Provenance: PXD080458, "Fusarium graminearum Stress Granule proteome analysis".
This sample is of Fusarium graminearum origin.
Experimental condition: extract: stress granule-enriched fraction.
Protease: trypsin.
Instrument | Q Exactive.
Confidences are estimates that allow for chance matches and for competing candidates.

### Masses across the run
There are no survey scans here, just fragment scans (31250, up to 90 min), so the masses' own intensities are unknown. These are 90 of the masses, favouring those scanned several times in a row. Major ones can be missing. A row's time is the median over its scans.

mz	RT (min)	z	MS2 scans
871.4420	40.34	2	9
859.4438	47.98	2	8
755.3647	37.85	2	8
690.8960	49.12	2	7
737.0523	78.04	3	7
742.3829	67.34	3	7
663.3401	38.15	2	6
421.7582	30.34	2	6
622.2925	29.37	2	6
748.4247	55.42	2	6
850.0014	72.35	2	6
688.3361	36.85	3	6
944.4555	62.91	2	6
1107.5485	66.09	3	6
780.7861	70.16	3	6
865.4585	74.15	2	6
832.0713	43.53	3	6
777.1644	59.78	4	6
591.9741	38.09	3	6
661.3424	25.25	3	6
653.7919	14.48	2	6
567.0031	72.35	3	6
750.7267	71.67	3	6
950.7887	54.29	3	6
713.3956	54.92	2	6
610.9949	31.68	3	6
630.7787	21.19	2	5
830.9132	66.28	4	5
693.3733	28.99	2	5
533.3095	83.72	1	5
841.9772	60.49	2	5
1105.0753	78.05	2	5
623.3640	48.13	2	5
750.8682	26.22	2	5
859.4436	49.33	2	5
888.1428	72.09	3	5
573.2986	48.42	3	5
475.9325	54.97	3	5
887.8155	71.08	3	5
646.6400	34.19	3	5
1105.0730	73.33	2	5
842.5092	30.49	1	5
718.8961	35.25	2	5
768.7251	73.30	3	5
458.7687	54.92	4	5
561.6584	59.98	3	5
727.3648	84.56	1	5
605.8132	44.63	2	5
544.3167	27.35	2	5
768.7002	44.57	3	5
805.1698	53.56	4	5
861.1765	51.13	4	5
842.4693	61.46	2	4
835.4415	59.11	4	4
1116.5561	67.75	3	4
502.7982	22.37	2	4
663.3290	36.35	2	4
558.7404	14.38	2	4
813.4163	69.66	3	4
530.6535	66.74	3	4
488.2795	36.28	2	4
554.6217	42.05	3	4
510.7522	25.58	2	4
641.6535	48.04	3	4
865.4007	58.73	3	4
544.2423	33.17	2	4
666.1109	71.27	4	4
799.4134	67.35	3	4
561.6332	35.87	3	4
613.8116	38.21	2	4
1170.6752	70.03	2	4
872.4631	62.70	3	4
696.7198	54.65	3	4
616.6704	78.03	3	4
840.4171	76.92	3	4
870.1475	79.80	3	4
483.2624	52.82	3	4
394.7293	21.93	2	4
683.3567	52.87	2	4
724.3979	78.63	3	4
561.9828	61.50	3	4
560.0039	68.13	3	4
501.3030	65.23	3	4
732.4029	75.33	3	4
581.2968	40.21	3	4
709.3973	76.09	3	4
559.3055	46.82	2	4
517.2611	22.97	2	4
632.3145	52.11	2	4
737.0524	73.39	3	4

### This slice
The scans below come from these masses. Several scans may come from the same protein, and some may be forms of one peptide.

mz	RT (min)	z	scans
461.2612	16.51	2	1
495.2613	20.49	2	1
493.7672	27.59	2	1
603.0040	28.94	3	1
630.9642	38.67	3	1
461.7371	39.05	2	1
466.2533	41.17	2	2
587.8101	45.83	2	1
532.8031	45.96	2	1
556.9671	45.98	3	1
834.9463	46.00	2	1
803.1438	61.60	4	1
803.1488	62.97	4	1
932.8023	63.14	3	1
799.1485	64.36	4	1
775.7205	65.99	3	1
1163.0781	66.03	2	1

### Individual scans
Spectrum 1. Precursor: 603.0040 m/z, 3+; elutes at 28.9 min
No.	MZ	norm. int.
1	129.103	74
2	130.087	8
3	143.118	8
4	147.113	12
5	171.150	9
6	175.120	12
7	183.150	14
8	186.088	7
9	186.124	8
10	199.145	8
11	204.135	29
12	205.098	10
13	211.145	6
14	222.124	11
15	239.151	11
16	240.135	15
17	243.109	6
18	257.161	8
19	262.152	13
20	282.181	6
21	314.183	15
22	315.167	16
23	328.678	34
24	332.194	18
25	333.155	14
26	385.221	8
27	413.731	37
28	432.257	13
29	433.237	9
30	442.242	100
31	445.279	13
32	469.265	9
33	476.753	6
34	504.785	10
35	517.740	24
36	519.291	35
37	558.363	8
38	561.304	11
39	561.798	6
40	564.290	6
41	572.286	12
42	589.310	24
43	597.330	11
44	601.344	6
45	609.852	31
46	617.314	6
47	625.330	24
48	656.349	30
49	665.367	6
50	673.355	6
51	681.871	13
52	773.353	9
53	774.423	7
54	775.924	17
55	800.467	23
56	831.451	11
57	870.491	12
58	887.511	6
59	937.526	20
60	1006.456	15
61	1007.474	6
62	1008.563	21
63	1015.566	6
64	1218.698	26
Rank 1: KQFGQPIAHNQLLQGK (0.99)
Interpreted peaks:
147.113,y_1
204.135,y_2
332.194,y_3
445.279,y_4
558.363,y_5
800.467,y_7
937.526,y_8
469.265,y_8 2+
1008.563,y_9
504.785,y_9 2+
1218.698,y_11
609.852,y_11 2+
775.924,y_14 2+
257.161,b_2
589.310,b_5
870.491,b_8
561.304,b_10 2+
625.330,b_11 2+
681.871,b_12 2+
129.103,y_1-H2O
130.087,y_1-NH3
186.124,y_2-H2O
314.183,y_3-H2O
315.167,y_3-NH3
601.344,y_11-NH3 2+
665.367,y_12-NH3 2+
831.451,y_15-NH3 2+
239.151,b_2-H2O
240.135,b_2-NH3
222.124,b_4-H2O 2+
572.286,b_5-NH3
673.355,b_12-NH3 2+
597.330,prec-NH3 3+
183.150,internal PI-CO
186.088,internal GQ
205.098,internal FG
211.145,internal PI
243.109,internal NQ
282.181,internal PIA
333.155,internal QFG

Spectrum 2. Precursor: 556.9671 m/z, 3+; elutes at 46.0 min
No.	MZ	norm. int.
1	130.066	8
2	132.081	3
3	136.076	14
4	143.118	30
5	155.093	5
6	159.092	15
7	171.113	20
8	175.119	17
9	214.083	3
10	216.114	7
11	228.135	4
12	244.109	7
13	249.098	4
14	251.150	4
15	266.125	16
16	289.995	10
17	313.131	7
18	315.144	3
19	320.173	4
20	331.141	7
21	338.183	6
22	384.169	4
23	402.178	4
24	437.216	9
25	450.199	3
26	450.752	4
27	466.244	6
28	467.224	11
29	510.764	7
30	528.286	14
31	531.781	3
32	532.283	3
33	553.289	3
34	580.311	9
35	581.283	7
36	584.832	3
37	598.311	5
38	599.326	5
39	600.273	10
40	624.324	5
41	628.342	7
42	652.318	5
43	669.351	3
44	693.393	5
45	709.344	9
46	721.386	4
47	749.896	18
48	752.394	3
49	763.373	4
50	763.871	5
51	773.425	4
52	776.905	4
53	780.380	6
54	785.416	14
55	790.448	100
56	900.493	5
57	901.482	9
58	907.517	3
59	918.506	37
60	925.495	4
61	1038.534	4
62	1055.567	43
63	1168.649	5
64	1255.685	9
Rank 1: VAGWSIHQPLLYER (0.99)
Interpreted peaks:
175.119,y_1
467.224,y_3
580.311,y_4
693.393,y_5
790.448,y_6
918.506,y_7
1055.567,y_8
528.286,y_8 2+
1168.649,y_9
584.832,y_9 2+
1255.685,y_10
628.342,y_10 2+
721.386,y_11 2+
749.896,y_12 2+
785.416,y_13 2+
171.113,b_2
228.135,b_3
450.199,y_3-NH3
773.425,y_6-NH3
900.493,y_7-H2O
901.482,y_7-NH3
450.752,y_7-H2O 2+
1038.534,y_8-NH3
776.905,y_13-NH3 2+
143.118,a_2
216.114,internal GW-CO
244.109,internal GW
251.150,internal IH
266.125,internal HQ
313.131,internal GWS-H2O
315.144,internal AGW
320.173,internal SIH-H2O
331.141,internal GWS
338.183,internal SIH
402.178,internal AGWS
466.244,internal SIHQ
136.076,Y immonium
159.092,W immonium

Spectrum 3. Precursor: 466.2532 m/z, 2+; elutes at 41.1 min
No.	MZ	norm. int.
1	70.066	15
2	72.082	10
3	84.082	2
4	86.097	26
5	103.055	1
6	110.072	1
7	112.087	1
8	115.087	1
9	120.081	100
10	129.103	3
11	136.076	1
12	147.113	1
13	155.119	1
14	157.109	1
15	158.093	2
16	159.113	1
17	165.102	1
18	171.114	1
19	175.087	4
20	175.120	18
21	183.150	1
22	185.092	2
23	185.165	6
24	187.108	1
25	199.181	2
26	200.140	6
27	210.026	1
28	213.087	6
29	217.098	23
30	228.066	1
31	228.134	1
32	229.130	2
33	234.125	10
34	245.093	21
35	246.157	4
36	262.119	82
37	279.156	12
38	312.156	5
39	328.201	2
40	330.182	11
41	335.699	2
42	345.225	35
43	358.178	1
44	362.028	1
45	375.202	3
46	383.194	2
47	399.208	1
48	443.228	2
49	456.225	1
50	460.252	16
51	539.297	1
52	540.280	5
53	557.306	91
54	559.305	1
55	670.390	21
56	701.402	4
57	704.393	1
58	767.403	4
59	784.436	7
Rank 1: FNLPDVAR (0.99)
Interpreted peaks:
175.120,y_1
246.157,y_2
345.225,y_3
460.252,y_4
557.306,y_5
279.156,y_5 2+
670.390,y_6
335.699,y_6 2+
784.436,y_7
262.119,b_2
375.202,b_3
157.109,y_1-H2O
158.093,y_1-NH3
229.130,y_2-NH3
328.201,y_3-NH3
443.228,y_4-NH3
539.297,y_5-H2O
540.280,y_5-NH3
767.403,y_7-NH3
245.093,b_2-NH3
358.178,b_3-NH3
234.125,a_2
171.114,internal VA
185.092,internal PD-CO
200.140,internal NL-CO
213.087,internal PD
228.134,internal NL
312.156,internal PDV
383.194,internal PDVA
70.066,P immonium
72.082,V immonium
86.097,L/I immonium
112.087,R-NH3 immonium
120.081,F immonium

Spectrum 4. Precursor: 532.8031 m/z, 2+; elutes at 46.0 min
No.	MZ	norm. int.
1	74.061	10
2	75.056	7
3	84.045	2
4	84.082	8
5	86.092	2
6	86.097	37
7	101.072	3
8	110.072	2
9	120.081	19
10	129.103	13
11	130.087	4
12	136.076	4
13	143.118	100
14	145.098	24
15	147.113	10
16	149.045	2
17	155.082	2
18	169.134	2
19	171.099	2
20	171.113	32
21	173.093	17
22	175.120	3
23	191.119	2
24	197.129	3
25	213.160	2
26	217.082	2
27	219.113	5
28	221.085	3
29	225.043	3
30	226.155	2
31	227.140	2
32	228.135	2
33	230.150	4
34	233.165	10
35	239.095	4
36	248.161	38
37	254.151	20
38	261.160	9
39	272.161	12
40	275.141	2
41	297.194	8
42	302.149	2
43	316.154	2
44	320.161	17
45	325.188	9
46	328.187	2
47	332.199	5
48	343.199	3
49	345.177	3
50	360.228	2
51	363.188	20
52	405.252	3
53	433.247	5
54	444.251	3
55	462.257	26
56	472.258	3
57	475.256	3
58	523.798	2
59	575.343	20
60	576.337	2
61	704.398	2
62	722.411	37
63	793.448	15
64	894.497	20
Rank 1: GITAFIVDTK (0.99)
Interpreted peaks:
147.113,y_1
248.161,y_2
363.188,y_3
462.257,y_4
575.343,y_5
722.411,y_6
793.448,y_7
894.497,y_8
171.113,b_2
272.161,b_3
343.199,b_4
129.103,y_1-H2O
130.087,y_1-NH3
230.150,y_2-H2O
345.177,y_3-H2O
444.251,y_4-H2O
704.398,y_6-H2O
254.151,b_3-H2O
325.188,b_4-H2O
472.258,b_5-H2O
143.118,a_2
523.798,prec-H2O 2+
145.098,internal TA-CO
155.082,internal TA-H2O
173.093,internal TA
191.119,internal AF-CO
213.160,internal IV
217.082,internal DT
219.113,internal AF
233.165,internal FI-CO
261.160,internal FI
302.149,internal TAF-H2O
316.154,internal VDT
320.161,internal TAF
328.187,internal IVD
332.199,internal AFI
360.228,internal FIV
433.247,internal ITAF
475.256,internal FIVD
74.061,T immonium
84.082,K-NH3 immonium
86.097,L/I immonium
120.081,F immonium

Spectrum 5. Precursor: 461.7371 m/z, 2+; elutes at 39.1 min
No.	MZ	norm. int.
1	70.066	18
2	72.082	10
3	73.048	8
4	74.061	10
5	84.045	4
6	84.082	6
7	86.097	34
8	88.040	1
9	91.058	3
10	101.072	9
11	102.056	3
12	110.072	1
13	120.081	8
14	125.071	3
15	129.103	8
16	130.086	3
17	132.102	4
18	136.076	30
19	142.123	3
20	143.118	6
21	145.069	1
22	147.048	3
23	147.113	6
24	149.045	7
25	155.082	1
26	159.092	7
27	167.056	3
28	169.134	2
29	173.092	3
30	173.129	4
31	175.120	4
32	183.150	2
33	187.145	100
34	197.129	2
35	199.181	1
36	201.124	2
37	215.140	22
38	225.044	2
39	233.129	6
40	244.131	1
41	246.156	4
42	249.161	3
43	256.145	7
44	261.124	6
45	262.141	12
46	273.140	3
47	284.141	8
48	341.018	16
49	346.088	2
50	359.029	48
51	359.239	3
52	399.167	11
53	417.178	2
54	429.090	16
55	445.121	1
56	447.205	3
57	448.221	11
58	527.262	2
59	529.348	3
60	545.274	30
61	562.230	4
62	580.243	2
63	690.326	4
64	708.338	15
Rank 1: TLYPWDK (0.99)
Interpreted peaks:
147.113,y_1
262.141,y_2
448.221,y_3
545.274,y_4
273.140,y_4 2+
708.338,y_5
215.140,b_2
129.103,y_1-H2O
130.086,y_1-NH3
244.131,y_2-H2O
527.262,y_4-H2O
690.326,y_5-H2O
197.129,b_2-H2O
74.061,a_1
187.145,a_2
233.129,internal YP-CO
256.145,internal PW-CO
261.124,internal YP
284.141,internal PW
399.167,internal PWD
447.205,internal YPW
562.230,internal YPWD
70.066,P immonium
84.082,K-NH3 immonium
86.097,L/I immonium
88.040,D immonium
136.076,Y immonium
159.092,W immonium

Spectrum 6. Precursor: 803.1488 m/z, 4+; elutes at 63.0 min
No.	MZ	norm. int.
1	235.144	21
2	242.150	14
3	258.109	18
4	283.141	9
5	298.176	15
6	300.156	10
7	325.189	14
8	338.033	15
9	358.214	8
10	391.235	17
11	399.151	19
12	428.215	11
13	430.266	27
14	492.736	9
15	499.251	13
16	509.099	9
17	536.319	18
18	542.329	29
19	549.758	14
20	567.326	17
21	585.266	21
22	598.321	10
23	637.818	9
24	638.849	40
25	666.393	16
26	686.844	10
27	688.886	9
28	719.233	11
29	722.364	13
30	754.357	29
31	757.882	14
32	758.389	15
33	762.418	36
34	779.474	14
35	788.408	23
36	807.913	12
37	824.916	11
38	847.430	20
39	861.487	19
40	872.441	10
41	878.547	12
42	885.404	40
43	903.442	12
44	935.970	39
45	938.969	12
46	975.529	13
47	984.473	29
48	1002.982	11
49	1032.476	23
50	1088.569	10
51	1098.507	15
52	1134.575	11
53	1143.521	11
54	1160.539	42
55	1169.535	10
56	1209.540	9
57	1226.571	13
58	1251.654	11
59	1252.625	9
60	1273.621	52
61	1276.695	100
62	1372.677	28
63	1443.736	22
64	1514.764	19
Rank 1: AM(+15.99)VVHEAMVNAGIGAEVAAVIQEDHDTFLR (0.95)
Interpreted peaks:
536.319,y_4
788.408,y_6
903.442,y_7
1032.476,y_8
1160.539,y_9
1273.621,y_10
1372.677,y_11
686.844,y_11 2+
1443.736,y_12
722.364,y_12 2+
1514.764,y_13
757.882,y_13 2+
935.970,y_17 2+
754.357,b_7
885.404,b_8
984.473,b_9
492.736,b_9 2+
1098.507,b_10
549.758,b_10 2+
1169.535,b_11
585.266,b_11 2+
1226.571,b_12
1143.521,y_9-NH3
1209.540,b_12-NH3
242.150,internal IQ
258.109,internal QE
300.156,internal AEV
758.389,y_13 2+ isotope

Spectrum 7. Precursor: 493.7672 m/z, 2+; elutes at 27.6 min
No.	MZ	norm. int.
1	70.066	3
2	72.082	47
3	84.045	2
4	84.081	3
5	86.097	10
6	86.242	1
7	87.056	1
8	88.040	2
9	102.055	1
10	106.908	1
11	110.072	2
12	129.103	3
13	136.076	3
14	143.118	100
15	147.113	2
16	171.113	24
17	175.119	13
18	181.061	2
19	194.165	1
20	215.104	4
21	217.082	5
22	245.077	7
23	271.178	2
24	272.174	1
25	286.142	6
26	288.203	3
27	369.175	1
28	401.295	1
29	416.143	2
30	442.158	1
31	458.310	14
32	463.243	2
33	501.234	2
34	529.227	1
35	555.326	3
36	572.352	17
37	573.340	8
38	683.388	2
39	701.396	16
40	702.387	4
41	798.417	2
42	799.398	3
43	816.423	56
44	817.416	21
Rank 1: AVDENGLIR (0.99)
Interpreted peaks:
175.119,y_1
288.203,y_2
458.310,y_4
572.352,y_5
701.396,y_6
816.423,y_7
171.113,b_2
286.142,b_3
529.227,b_5
271.178,y_2-NH3
555.326,y_5-NH3
683.388,y_6-H2O
798.417,y_7-H2O
799.398,y_7-NH3
143.118,a_2
501.234,a_5
215.104,internal VD
217.082,internal DE-CO
245.077,internal DE
416.143,internal DENG
72.082,V immonium
84.045,E-H2O immonium
86.097,L/I immonium
87.056,N immonium
88.040,D immonium
102.055,E immonium

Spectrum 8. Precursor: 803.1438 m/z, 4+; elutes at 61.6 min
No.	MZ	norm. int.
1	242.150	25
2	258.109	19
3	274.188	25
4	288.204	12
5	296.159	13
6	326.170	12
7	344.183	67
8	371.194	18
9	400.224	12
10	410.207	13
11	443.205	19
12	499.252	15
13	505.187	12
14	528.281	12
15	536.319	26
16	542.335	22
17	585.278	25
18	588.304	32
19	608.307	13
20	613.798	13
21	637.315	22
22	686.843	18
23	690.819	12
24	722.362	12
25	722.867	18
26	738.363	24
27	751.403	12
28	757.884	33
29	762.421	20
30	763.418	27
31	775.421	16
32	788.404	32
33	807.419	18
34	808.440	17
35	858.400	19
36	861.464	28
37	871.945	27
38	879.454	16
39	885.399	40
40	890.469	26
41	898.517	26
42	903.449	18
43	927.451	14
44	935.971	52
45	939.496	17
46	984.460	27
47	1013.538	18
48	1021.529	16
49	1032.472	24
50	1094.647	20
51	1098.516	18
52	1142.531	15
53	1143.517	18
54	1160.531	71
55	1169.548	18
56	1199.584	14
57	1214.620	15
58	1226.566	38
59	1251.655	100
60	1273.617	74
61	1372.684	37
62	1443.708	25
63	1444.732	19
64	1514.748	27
Same precursor as scan 6. A modification may sit on another residue here, which would move the fragments between the two sites. Shared peaks include scan 6's y_10, y_11, y_11 2+, y_12, y_12 2+, y_13, y_13 2+ and y_17 2+.
Rank 1: AMVVHEAM(+15.99)VNAGIGAEVAAVIQEDHDTFLR (0.85)
Interpreted peaks:
288.204,y_2
536.319,y_4
326.170,y_5 2+
788.404,y_6
903.449,y_7
1032.472,y_8
1160.531,y_9
1273.617,y_10
637.315,y_10 2+
1372.684,y_11
686.843,y_11 2+
1443.708,y_12
722.362,y_12 2+
1514.748,y_13
757.884,y_13 2+
807.419,y_14 2+
871.945,y_15 2+
935.971,y_17 2+
738.363,b_7
885.399,b_8
443.205,b_8 2+
984.460,b_9
1098.516,b_10
1169.548,b_11
585.278,b_11 2+
1226.566,b_12
613.798,b_12 2+
1142.531,y_9-H2O
1143.517,y_9-NH3
927.451,y_17-NH3 2+
242.150,internal IQ
258.109,internal QE
371.194,internal IQE
722.867,y_12 2+ isotope

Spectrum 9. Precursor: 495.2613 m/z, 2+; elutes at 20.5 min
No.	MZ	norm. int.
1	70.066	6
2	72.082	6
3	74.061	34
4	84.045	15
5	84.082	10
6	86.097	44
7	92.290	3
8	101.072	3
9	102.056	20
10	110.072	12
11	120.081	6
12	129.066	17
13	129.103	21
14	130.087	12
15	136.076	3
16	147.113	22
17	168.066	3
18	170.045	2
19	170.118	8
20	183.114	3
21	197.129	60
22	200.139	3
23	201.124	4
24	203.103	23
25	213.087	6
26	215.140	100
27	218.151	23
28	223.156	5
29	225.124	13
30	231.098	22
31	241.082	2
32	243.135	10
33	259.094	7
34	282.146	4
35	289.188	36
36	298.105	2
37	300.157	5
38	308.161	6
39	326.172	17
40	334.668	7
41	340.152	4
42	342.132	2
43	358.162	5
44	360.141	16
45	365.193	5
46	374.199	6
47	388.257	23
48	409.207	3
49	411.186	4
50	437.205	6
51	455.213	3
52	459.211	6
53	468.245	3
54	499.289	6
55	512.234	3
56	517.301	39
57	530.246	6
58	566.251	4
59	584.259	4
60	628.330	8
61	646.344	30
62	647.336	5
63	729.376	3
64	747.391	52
Rank 1: EITEEVAAK (0.99)
Interpreted peaks:
147.113,y_1
218.151,y_2
289.188,y_3
388.257,y_4
517.301,y_5
646.344,y_6
747.391,y_7
374.199,y_7 2+
243.135,b_2
129.103,y_1-H2O
130.087,y_1-NH3
200.139,y_2-H2O
201.124,y_2-NH3
499.289,y_5-H2O
628.330,y_6-H2O
729.376,y_7-H2O
365.193,y_7-H2O 2+
225.124,b_2-H2O
326.172,b_3-H2O
455.213,b_4-H2O
584.259,b_5-H2O
102.056,a_1
215.140,a_2
203.103,internal TE-CO
213.087,internal TE-H2O
231.098,internal TE
241.082,internal EE-H2O
259.094,internal EE
282.146,internal EVA-H2O
300.157,internal EVA
340.152,internal EEV-H2O
342.132,internal TEE-H2O
358.162,internal EEV
360.141,internal TEE
459.211,internal TEEV
72.082,V immonium
74.061,T immonium
84.045,E-H2O immonium
84.082,K-NH3 immonium
86.097,L/I immonium

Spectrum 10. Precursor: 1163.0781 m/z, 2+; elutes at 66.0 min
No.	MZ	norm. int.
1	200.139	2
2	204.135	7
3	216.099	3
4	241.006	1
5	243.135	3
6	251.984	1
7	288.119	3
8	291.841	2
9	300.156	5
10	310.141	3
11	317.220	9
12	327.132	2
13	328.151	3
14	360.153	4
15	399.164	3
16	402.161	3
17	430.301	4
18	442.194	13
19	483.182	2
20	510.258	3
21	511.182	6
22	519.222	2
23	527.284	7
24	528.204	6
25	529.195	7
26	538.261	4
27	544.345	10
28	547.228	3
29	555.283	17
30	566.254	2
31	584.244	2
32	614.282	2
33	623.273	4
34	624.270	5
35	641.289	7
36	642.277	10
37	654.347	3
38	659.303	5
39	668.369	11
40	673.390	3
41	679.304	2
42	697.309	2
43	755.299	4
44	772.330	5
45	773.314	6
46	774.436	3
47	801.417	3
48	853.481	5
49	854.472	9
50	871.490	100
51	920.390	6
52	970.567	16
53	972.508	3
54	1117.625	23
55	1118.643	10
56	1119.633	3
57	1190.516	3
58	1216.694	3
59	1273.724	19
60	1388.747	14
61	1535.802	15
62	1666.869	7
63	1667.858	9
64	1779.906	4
Rank 1: GSNTGELMFDGVFVPTENILGK (0.99)
Interpreted peaks:
204.135,y_2
317.220,y_3
430.301,y_4
544.345,y_5
673.390,y_6
774.436,y_7
871.490,y_8
970.567,y_9
1117.625,y_10
1216.694,y_11
1273.724,y_12
1388.747,y_13
1535.802,y_14
1666.869,y_15
360.153,b_4
659.303,b_7
853.481,y_8-H2O
854.472,y_8-NH3
399.164,b_5-H2O
528.204,b_6-H2O
529.195,b_6-NH3
641.289,b_7-H2O
642.277,b_7-NH3
772.330,b_8-H2O
773.314,b_8-NH3
920.390,b_9-NH3
1190.516,b_12-H2O
216.099,internal NT
243.135,internal EL
288.119,internal TGE
300.156,internal GEL
310.141,internal PTE-H2O
328.151,internal PTE
402.161,internal NTGE
442.194,internal PTEN
555.283,internal PTENI

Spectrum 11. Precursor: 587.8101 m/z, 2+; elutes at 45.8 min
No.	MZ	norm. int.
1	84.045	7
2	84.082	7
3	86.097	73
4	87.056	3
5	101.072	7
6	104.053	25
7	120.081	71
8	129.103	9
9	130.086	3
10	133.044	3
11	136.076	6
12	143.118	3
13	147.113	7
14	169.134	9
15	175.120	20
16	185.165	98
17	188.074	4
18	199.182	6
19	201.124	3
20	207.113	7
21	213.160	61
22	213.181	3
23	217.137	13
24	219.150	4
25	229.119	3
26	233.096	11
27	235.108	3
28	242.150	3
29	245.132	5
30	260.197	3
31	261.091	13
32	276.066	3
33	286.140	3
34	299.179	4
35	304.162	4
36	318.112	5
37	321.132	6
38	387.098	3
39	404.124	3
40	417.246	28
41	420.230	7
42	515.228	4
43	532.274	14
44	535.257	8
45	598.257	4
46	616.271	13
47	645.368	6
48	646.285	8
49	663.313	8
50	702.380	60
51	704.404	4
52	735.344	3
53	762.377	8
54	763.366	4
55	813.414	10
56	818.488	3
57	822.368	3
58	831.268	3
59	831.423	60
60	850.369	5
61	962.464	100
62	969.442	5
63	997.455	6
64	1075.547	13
Rank 1: VLMEGLDLER (0.99)
Interpreted peaks:
175.120,y_1
304.162,y_2
417.246,y_3
532.274,y_4
702.380,y_6
831.423,y_7
962.464,y_8
1075.547,y_9
213.160,b_2
813.414,y_7-H2O
185.165,a_2
201.124,internal LD-CO
217.137,internal LM-CO
229.119,internal LD
233.096,internal ME-CO
245.132,internal LM
261.091,internal ME
286.140,internal GLD
318.112,internal MEG
84.045,E-H2O immonium
86.097,L/I immonium
104.053,M immonium
Probable co-eluting peptide: DRENTFSFVQDC(+57.02)LK, charge 3, m/z 586.94; its peaks: y_1 147.113, y_2 260.197, y_3 420.230, y_4 535.257, b_5 616.271, y_5 663.313, b_7 850.369

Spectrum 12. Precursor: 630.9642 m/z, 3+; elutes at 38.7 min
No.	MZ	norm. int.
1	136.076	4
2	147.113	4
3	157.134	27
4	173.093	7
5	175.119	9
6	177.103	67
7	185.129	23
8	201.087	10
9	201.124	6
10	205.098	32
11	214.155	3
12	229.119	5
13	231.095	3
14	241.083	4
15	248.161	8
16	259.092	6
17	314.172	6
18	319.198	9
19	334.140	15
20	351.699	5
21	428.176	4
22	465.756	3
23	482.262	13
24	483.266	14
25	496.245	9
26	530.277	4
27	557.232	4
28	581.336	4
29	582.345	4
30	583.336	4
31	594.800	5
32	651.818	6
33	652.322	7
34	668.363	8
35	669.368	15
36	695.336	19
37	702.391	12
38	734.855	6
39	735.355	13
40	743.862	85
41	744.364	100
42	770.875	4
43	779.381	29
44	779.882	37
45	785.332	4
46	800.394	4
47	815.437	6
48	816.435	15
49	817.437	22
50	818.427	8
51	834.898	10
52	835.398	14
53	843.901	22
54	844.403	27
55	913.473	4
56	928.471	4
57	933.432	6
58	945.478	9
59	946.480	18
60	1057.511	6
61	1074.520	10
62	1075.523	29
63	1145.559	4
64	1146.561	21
Rank 1: GFEAPSNEELDELRER (0.99)
Interpreted peaks:
175.119,y_1
702.391,y_5
351.699,y_5 2+
465.756,y_7 2+
530.277,y_8 2+
594.800,y_9 2+
651.818,y_10 2+
695.336,y_11 2+
743.862,y_12 2+
779.381,y_13 2+
843.901,y_14 2+
205.098,b_2
334.140,b_3
800.394,y_6-NH3
913.473,y_7-NH3
734.855,y_12-H2O 2+
735.355,y_12-NH3 2+
770.875,y_13-NH3 2+
834.898,y_14-H2O 2+
177.103,a_2
173.093,internal EA-CO
201.087,internal EA
201.124,internal LD-CO
229.119,internal LD
241.083,internal EE-H2O
259.092,internal EE
428.176,internal PSNE
652.322,y_10 2+ isotope
744.364,y_12 2+ isotope
779.882,y_13 2+ isotope
835.398,y_14-H2O 2+ isotope
844.403,y_14 2+ isotope

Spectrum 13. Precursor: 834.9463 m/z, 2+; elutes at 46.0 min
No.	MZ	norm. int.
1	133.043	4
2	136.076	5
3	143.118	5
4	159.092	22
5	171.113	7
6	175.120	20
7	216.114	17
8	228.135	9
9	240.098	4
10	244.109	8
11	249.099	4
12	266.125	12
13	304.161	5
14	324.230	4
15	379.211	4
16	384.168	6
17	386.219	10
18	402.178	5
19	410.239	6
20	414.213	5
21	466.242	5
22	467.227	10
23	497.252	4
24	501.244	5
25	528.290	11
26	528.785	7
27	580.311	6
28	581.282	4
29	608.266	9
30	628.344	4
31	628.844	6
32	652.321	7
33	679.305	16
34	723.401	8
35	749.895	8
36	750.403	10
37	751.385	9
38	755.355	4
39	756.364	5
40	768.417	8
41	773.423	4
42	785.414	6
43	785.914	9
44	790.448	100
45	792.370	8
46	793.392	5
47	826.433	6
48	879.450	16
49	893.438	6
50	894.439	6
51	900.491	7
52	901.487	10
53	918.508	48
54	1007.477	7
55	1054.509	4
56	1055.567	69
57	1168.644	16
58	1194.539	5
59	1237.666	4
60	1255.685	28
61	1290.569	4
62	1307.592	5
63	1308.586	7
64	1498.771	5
Same neutral mass as scan 2, in a different charge state and at about the same time. Recurring here: scan 2's y_7, y_8, y_8 2+, y_9, y_10, y_10 2+, y_12 2+ and y_13 2+.
Rank 1: VAGWSIHQPLLYER (0.99)
Interpreted peaks:
175.120,y_1
304.161,y_2
467.227,y_3
580.311,y_4
790.448,y_6
918.508,y_7
1055.567,y_8
528.290,y_8 2+
1168.644,y_9
1255.685,y_10
628.344,y_10 2+
1498.771,y_12
749.895,y_12 2+
785.414,y_13 2+
171.113,b_2
228.135,b_3
414.213,b_4
501.244,b_5
751.385,b_7
879.450,b_8
773.423,y_6-NH3
900.491,y_7-H2O
901.487,y_7-NH3
1237.666,y_10-H2O
143.118,a_2
386.219,a_4
723.401,a_7
826.433,prec-NH3 2+
216.114,internal GW-CO
244.109,internal GW
266.125,internal HQ
324.230,internal PLL
379.211,internal IHQ
402.178,internal AGWS
466.242,internal SIHQ
136.076,Y immonium
159.092,W immonium
750.403,y_12 2+ isotope
785.914,y_13 2+ isotope

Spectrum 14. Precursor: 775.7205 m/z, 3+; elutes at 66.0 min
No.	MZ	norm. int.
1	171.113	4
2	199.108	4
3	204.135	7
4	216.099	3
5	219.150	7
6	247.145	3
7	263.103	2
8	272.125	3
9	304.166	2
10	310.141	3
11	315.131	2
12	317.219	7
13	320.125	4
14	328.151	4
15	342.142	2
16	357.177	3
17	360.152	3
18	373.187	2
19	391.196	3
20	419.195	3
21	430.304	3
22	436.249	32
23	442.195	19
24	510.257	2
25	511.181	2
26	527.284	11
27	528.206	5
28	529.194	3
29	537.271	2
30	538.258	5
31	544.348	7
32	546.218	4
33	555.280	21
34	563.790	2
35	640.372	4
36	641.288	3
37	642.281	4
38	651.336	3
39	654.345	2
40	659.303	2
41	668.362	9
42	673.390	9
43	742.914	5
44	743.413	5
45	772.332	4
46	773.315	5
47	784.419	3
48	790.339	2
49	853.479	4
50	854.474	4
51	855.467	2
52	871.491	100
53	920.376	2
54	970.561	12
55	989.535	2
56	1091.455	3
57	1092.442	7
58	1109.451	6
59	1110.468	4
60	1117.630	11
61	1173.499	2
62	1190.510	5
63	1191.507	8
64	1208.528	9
Same neutral mass as scan 10, at another charge and at about the same time. Shared peaks include scan 10's y_2, y_3, y_4, y_5, y_6, y_8, y_9 and y_10.
Rank 1: GSNTGELMFDGVFVPTENILGK (0.99)
Interpreted peaks:
204.135,y_2
317.219,y_3
430.304,y_4
544.348,y_5
673.390,y_6
871.491,y_8
436.249,y_8 2+
970.561,y_9
1117.630,y_10
360.152,b_4
546.218,b_6
659.303,b_7
790.339,b_8
1109.451,b_11
1208.528,b_12
853.479,y_8-H2O
342.142,b_4-H2O
528.206,b_6-H2O
529.194,b_6-NH3
641.288,b_7-H2O
642.281,b_7-NH3
772.332,b_8-H2O
773.315,b_8-NH3
920.376,b_9-NH3
1091.455,b_11-H2O
1092.442,b_11-NH3
1190.510,b_12-H2O
1191.507,b_12-NH3
171.113,internal LG
199.108,internal PT
216.099,internal NT
219.150,internal VF-CO
247.145,internal VF
263.103,internal FD
272.125,internal DGV
304.166,internal GVF
310.141,internal PTE-H2O
320.125,internal FDG
328.151,internal PTE
357.177,internal ENI
419.195,internal FDGV
442.195,internal PTEN
555.280,internal PTENI
668.362,internal PTENIL

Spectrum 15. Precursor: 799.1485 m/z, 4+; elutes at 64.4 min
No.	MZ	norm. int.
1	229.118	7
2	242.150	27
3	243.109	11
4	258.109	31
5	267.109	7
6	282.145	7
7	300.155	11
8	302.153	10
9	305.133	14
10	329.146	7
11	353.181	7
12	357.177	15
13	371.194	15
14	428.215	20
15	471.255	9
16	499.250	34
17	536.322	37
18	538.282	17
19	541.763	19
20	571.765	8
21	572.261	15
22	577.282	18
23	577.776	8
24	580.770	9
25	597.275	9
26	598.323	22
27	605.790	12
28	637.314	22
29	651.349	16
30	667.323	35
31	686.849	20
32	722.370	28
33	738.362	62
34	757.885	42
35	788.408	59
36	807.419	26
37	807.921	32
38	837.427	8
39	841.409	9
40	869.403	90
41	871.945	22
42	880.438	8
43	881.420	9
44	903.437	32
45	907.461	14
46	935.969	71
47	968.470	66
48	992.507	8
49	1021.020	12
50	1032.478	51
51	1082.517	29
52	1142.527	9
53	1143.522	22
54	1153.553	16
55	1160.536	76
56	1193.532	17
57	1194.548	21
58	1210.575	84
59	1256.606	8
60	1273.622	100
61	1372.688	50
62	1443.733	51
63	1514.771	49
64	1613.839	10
Against scan 8, the neutral mass is about 15.98 Da lighter. Shared peaks include scan 8's y_11 2+, y_12, y_12 2+, y_13, y_13 2+, y_14 2+, y_15 2+ and y_17 2+. Shifted by that mass, divided by the ion's charge: scan 8's b_8 to 869.403, b_9 to 968.470, b_10 to 1082.517, b_11 to 1153.553, b_11 2+ to 577.282.
Rank 1: AMVVHEAMVNAGIGAEVAAVIQEDHDTFLR (0.99)
Interpreted peaks:
536.322,y_4
651.349,y_5
788.408,y_6
903.437,y_7
1032.478,y_8
1160.536,y_9
580.770,y_9 2+
1273.622,y_10
637.314,y_10 2+
1372.688,y_11
686.849,y_11 2+
1443.733,y_12
722.370,y_12 2+
1514.771,y_13
757.885,y_13 2+
1613.839,y_14
807.419,y_14 2+
871.945,y_15 2+
907.461,y_16 2+
935.969,y_17 2+
992.507,y_18 2+
1021.020,y_19 2+
302.153,b_3
538.282,b_5
667.323,b_6
738.362,b_7
869.403,b_8
968.470,b_9
1082.517,b_10
541.763,b_10 2+
1153.553,b_11
577.282,b_11 2+
1210.575,b_12
605.790,b_12 2+
1142.527,y_9-H2O
1143.522,y_9-NH3
571.765,y_9-H2O 2+
572.261,y_9-NH3 2+
1256.606,y_10-NH3
597.275,b_12-NH3 2+
841.409,a_8
229.118,internal EV
242.150,internal IQ
243.109,internal NAG
258.109,internal QE
267.109,internal HE
282.145,internal AEV-H2O
300.155,internal AEV
353.181,internal IQE-H2O
357.177,internal GAEV
371.194,internal IQE
807.921,y_14 2+ isotope

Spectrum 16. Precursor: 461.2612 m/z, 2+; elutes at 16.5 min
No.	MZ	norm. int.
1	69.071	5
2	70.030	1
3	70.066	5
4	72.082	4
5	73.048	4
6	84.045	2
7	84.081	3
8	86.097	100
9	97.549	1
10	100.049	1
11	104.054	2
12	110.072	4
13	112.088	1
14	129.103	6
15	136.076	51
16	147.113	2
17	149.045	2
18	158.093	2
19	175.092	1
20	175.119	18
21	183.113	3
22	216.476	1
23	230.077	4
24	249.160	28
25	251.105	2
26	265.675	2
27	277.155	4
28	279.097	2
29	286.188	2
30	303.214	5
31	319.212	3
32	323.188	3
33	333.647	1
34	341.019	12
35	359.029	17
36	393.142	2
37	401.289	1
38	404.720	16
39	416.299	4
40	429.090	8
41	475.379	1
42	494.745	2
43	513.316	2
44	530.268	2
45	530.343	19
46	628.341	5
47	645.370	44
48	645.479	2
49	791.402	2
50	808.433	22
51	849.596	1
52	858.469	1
Rank 1: IYDNIKR (0.99)
Interpreted peaks:
175.119,y_1
303.214,y_2
416.299,y_3
530.343,y_4
265.675,y_4 2+
645.370,y_5
323.188,y_5 2+
808.433,y_6
404.720,y_6 2+
277.155,b_2
158.093,y_1-NH3
286.188,y_2-NH3
513.316,y_4-NH3
628.341,y_5-NH3
791.402,y_6-NH3
249.160,a_2
230.077,internal DN
251.105,internal YD-CO
279.097,internal YD
393.142,internal YDN
84.081,K-NH3 immonium
86.097,L/I immonium
112.088,R-NH3 immonium
136.076,Y immonium

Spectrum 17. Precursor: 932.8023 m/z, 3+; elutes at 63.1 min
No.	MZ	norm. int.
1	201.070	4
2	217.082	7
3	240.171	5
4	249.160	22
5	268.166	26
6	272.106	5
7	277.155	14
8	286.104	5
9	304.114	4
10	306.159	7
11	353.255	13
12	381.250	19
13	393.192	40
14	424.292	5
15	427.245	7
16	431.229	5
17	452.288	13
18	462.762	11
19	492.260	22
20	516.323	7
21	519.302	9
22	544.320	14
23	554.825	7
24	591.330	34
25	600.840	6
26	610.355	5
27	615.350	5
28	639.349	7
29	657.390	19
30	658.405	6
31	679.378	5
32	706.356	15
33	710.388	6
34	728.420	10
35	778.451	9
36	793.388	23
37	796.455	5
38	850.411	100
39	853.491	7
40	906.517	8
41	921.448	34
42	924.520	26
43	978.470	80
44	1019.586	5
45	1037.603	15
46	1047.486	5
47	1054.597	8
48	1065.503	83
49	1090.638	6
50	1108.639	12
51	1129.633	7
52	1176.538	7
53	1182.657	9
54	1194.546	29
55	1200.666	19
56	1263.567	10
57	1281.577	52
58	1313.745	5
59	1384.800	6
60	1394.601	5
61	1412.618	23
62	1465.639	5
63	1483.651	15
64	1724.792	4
Rank 1: YLPGLIAGTSVGALAMSESGAGSDVVSMR (0.99)
Interpreted peaks:
306.159,y_2
393.192,y_3
492.260,y_4
591.330,y_5
706.356,y_6
793.388,y_7
850.411,y_8
921.448,y_9
978.470,y_10
1065.503,y_11
1194.546,y_12
1281.577,y_13
1412.618,y_14
1483.651,y_15
1724.792,y_18
277.155,b_2
431.229,b_4
1129.633,b_12
1200.666,b_13
1313.745,b_14
1047.486,y_11-H2O
1176.538,y_12-H2O
1263.567,y_13-H2O
1394.601,y_14-H2O
1465.639,y_15-H2O
1054.597,b_11-H2O
1182.657,b_13-H2O
249.160,a_2
217.082,internal SE
268.166,internal LPG
286.104,internal SES-H2O
304.114,internal SES
381.250,internal LPGL
452.288,internal PGLIA

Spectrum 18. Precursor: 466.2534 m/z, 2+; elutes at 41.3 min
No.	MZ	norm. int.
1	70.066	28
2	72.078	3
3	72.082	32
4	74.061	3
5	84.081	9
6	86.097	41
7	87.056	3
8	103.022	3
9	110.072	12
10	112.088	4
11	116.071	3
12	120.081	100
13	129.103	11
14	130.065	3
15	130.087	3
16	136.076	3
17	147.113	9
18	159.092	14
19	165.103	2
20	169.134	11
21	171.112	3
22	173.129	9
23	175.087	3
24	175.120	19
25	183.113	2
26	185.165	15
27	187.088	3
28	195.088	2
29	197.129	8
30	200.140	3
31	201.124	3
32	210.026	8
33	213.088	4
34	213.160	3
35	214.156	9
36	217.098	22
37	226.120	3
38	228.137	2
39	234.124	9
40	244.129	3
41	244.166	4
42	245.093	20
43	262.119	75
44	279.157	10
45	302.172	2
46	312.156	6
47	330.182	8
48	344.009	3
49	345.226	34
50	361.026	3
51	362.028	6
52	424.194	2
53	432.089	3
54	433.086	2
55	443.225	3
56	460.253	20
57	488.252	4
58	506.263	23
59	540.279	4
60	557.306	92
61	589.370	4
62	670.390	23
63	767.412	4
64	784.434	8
The same precursor as scan 3 and at about the same time. Shared peaks include scan 3's b_2, y_1, y_3, y_4, y_5, y_5 2+, y_6 and y_7.
Rank 1: FNLPDVAR (0.99)
Interpreted peaks:
175.120,y_1
345.226,y_3
460.253,y_4
557.306,y_5
279.157,y_5 2+
670.390,y_6
784.434,y_7
262.119,b_2
443.225,y_4-NH3
540.279,y_5-NH3
767.412,y_7-NH3
245.093,b_2-NH3
234.124,a_2
171.112,internal VA
200.140,internal NL-CO
213.088,internal PD
228.137,internal NL
312.156,internal PDV
70.066,P immonium
72.082,V immonium
86.097,L/I immonium
87.056,N immonium
112.088,R-NH3 immonium
120.081,F immonium

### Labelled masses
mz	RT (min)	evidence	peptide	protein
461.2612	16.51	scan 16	IYDNIKR	3-methyl-2-oxobutanoate dehydrogenase (2-methylpropanoyl-transferring) (I1RWF5)
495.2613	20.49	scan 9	EITEEVAAK	Uncharacterized protein (A0A2H3FLG1)
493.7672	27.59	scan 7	AVDENGLIR	Uncharacterized protein (A0A2H3FLG1)
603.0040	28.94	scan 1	KQFGQPIAHNQLLQGK	Uncharacterized protein (A0A2H3FLG1)
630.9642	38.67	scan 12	GFEAPSNEELDELRER	Uncharacterized protein (A0A2H3FLG1)
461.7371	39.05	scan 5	TLYPWDK	3-methyl-2-oxobutanoate dehydrogenase (2-methylpropanoyl-transferring) (I1RWF5)
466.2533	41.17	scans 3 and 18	FNLPDVAR	3-methyl-2-oxobutanoate dehydrogenase (2-methylpropanoyl-transferring) (I1RWF5)
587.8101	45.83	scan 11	VLMEGLDLER	Uncharacterized protein (A0A2H3FLG1)
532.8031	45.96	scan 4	GITAFIVDTK	Uncharacterized protein (A0A2H3FLG1)
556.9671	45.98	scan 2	VAGWSIHQPLLYER	3-methyl-2-oxobutanoate dehydrogenase (2-methylpropanoyl-transferring) (I1RWF5)
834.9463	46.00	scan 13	VAGWSIHQPLLYER	3-methyl-2-oxobutanoate dehydrogenase (2-methylpropanoyl-transferring) (I1RWF5)
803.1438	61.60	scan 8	AMVVHEAM(+15.99)VNAGIGAEVAAVIQEDHDTFLR	3-methyl-2-oxobutanoate dehydrogenase (2-methylpropanoyl-transferring) (I1RWF5)
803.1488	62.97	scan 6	AM(+15.99)VVHEAMVNAGIGAEVAAVIQEDHDTFLR	3-methyl-2-oxobutanoate dehydrogenase (2-methylpropanoyl-transferring) (I1RWF5)
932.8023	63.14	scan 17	YLPGLIAGTSVGALAMSESGAGSDVVSMR	Uncharacterized protein (A0A2H3FLG1)
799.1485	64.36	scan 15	AMVVHEAMVNAGIGAEVAAVIQEDHDTFLR	3-methyl-2-oxobutanoate dehydrogenase (2-methylpropanoyl-transferring) (I1RWF5)
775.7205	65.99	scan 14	GSNTGELMFDGVFVPTENILGK	Uncharacterized protein (A0A2H3FLG1)
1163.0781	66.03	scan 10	GSNTGELMFDGVFVPTENILGK	Uncharacterized protein (A0A2H3FLG1)

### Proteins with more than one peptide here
- Scans 1, 4, 7, 9, 10, 11, 12, 14 and 17: 8 peptides of Uncharacterized protein (FUG_LOCUS623, A0A2H3FLG1, Gibberella zeae). These scans cover residues 40-55, 63-71, 151-179, 221-230, 247-268, 275-284, 310-325 and 346-354 of its 426 residues.
- Scans 2, 3, 5, 6, 8, 13, 15, 16 and 18: 5 peptides of 3-methyl-2-oxobutanoate dehydrogenase (2-methylpropanoyl-transferring) (FG08622.1, I1RWF5, Gibberella zeae). These scans cover residues 316-322, 335-364 and 372-400 of its 404 residues.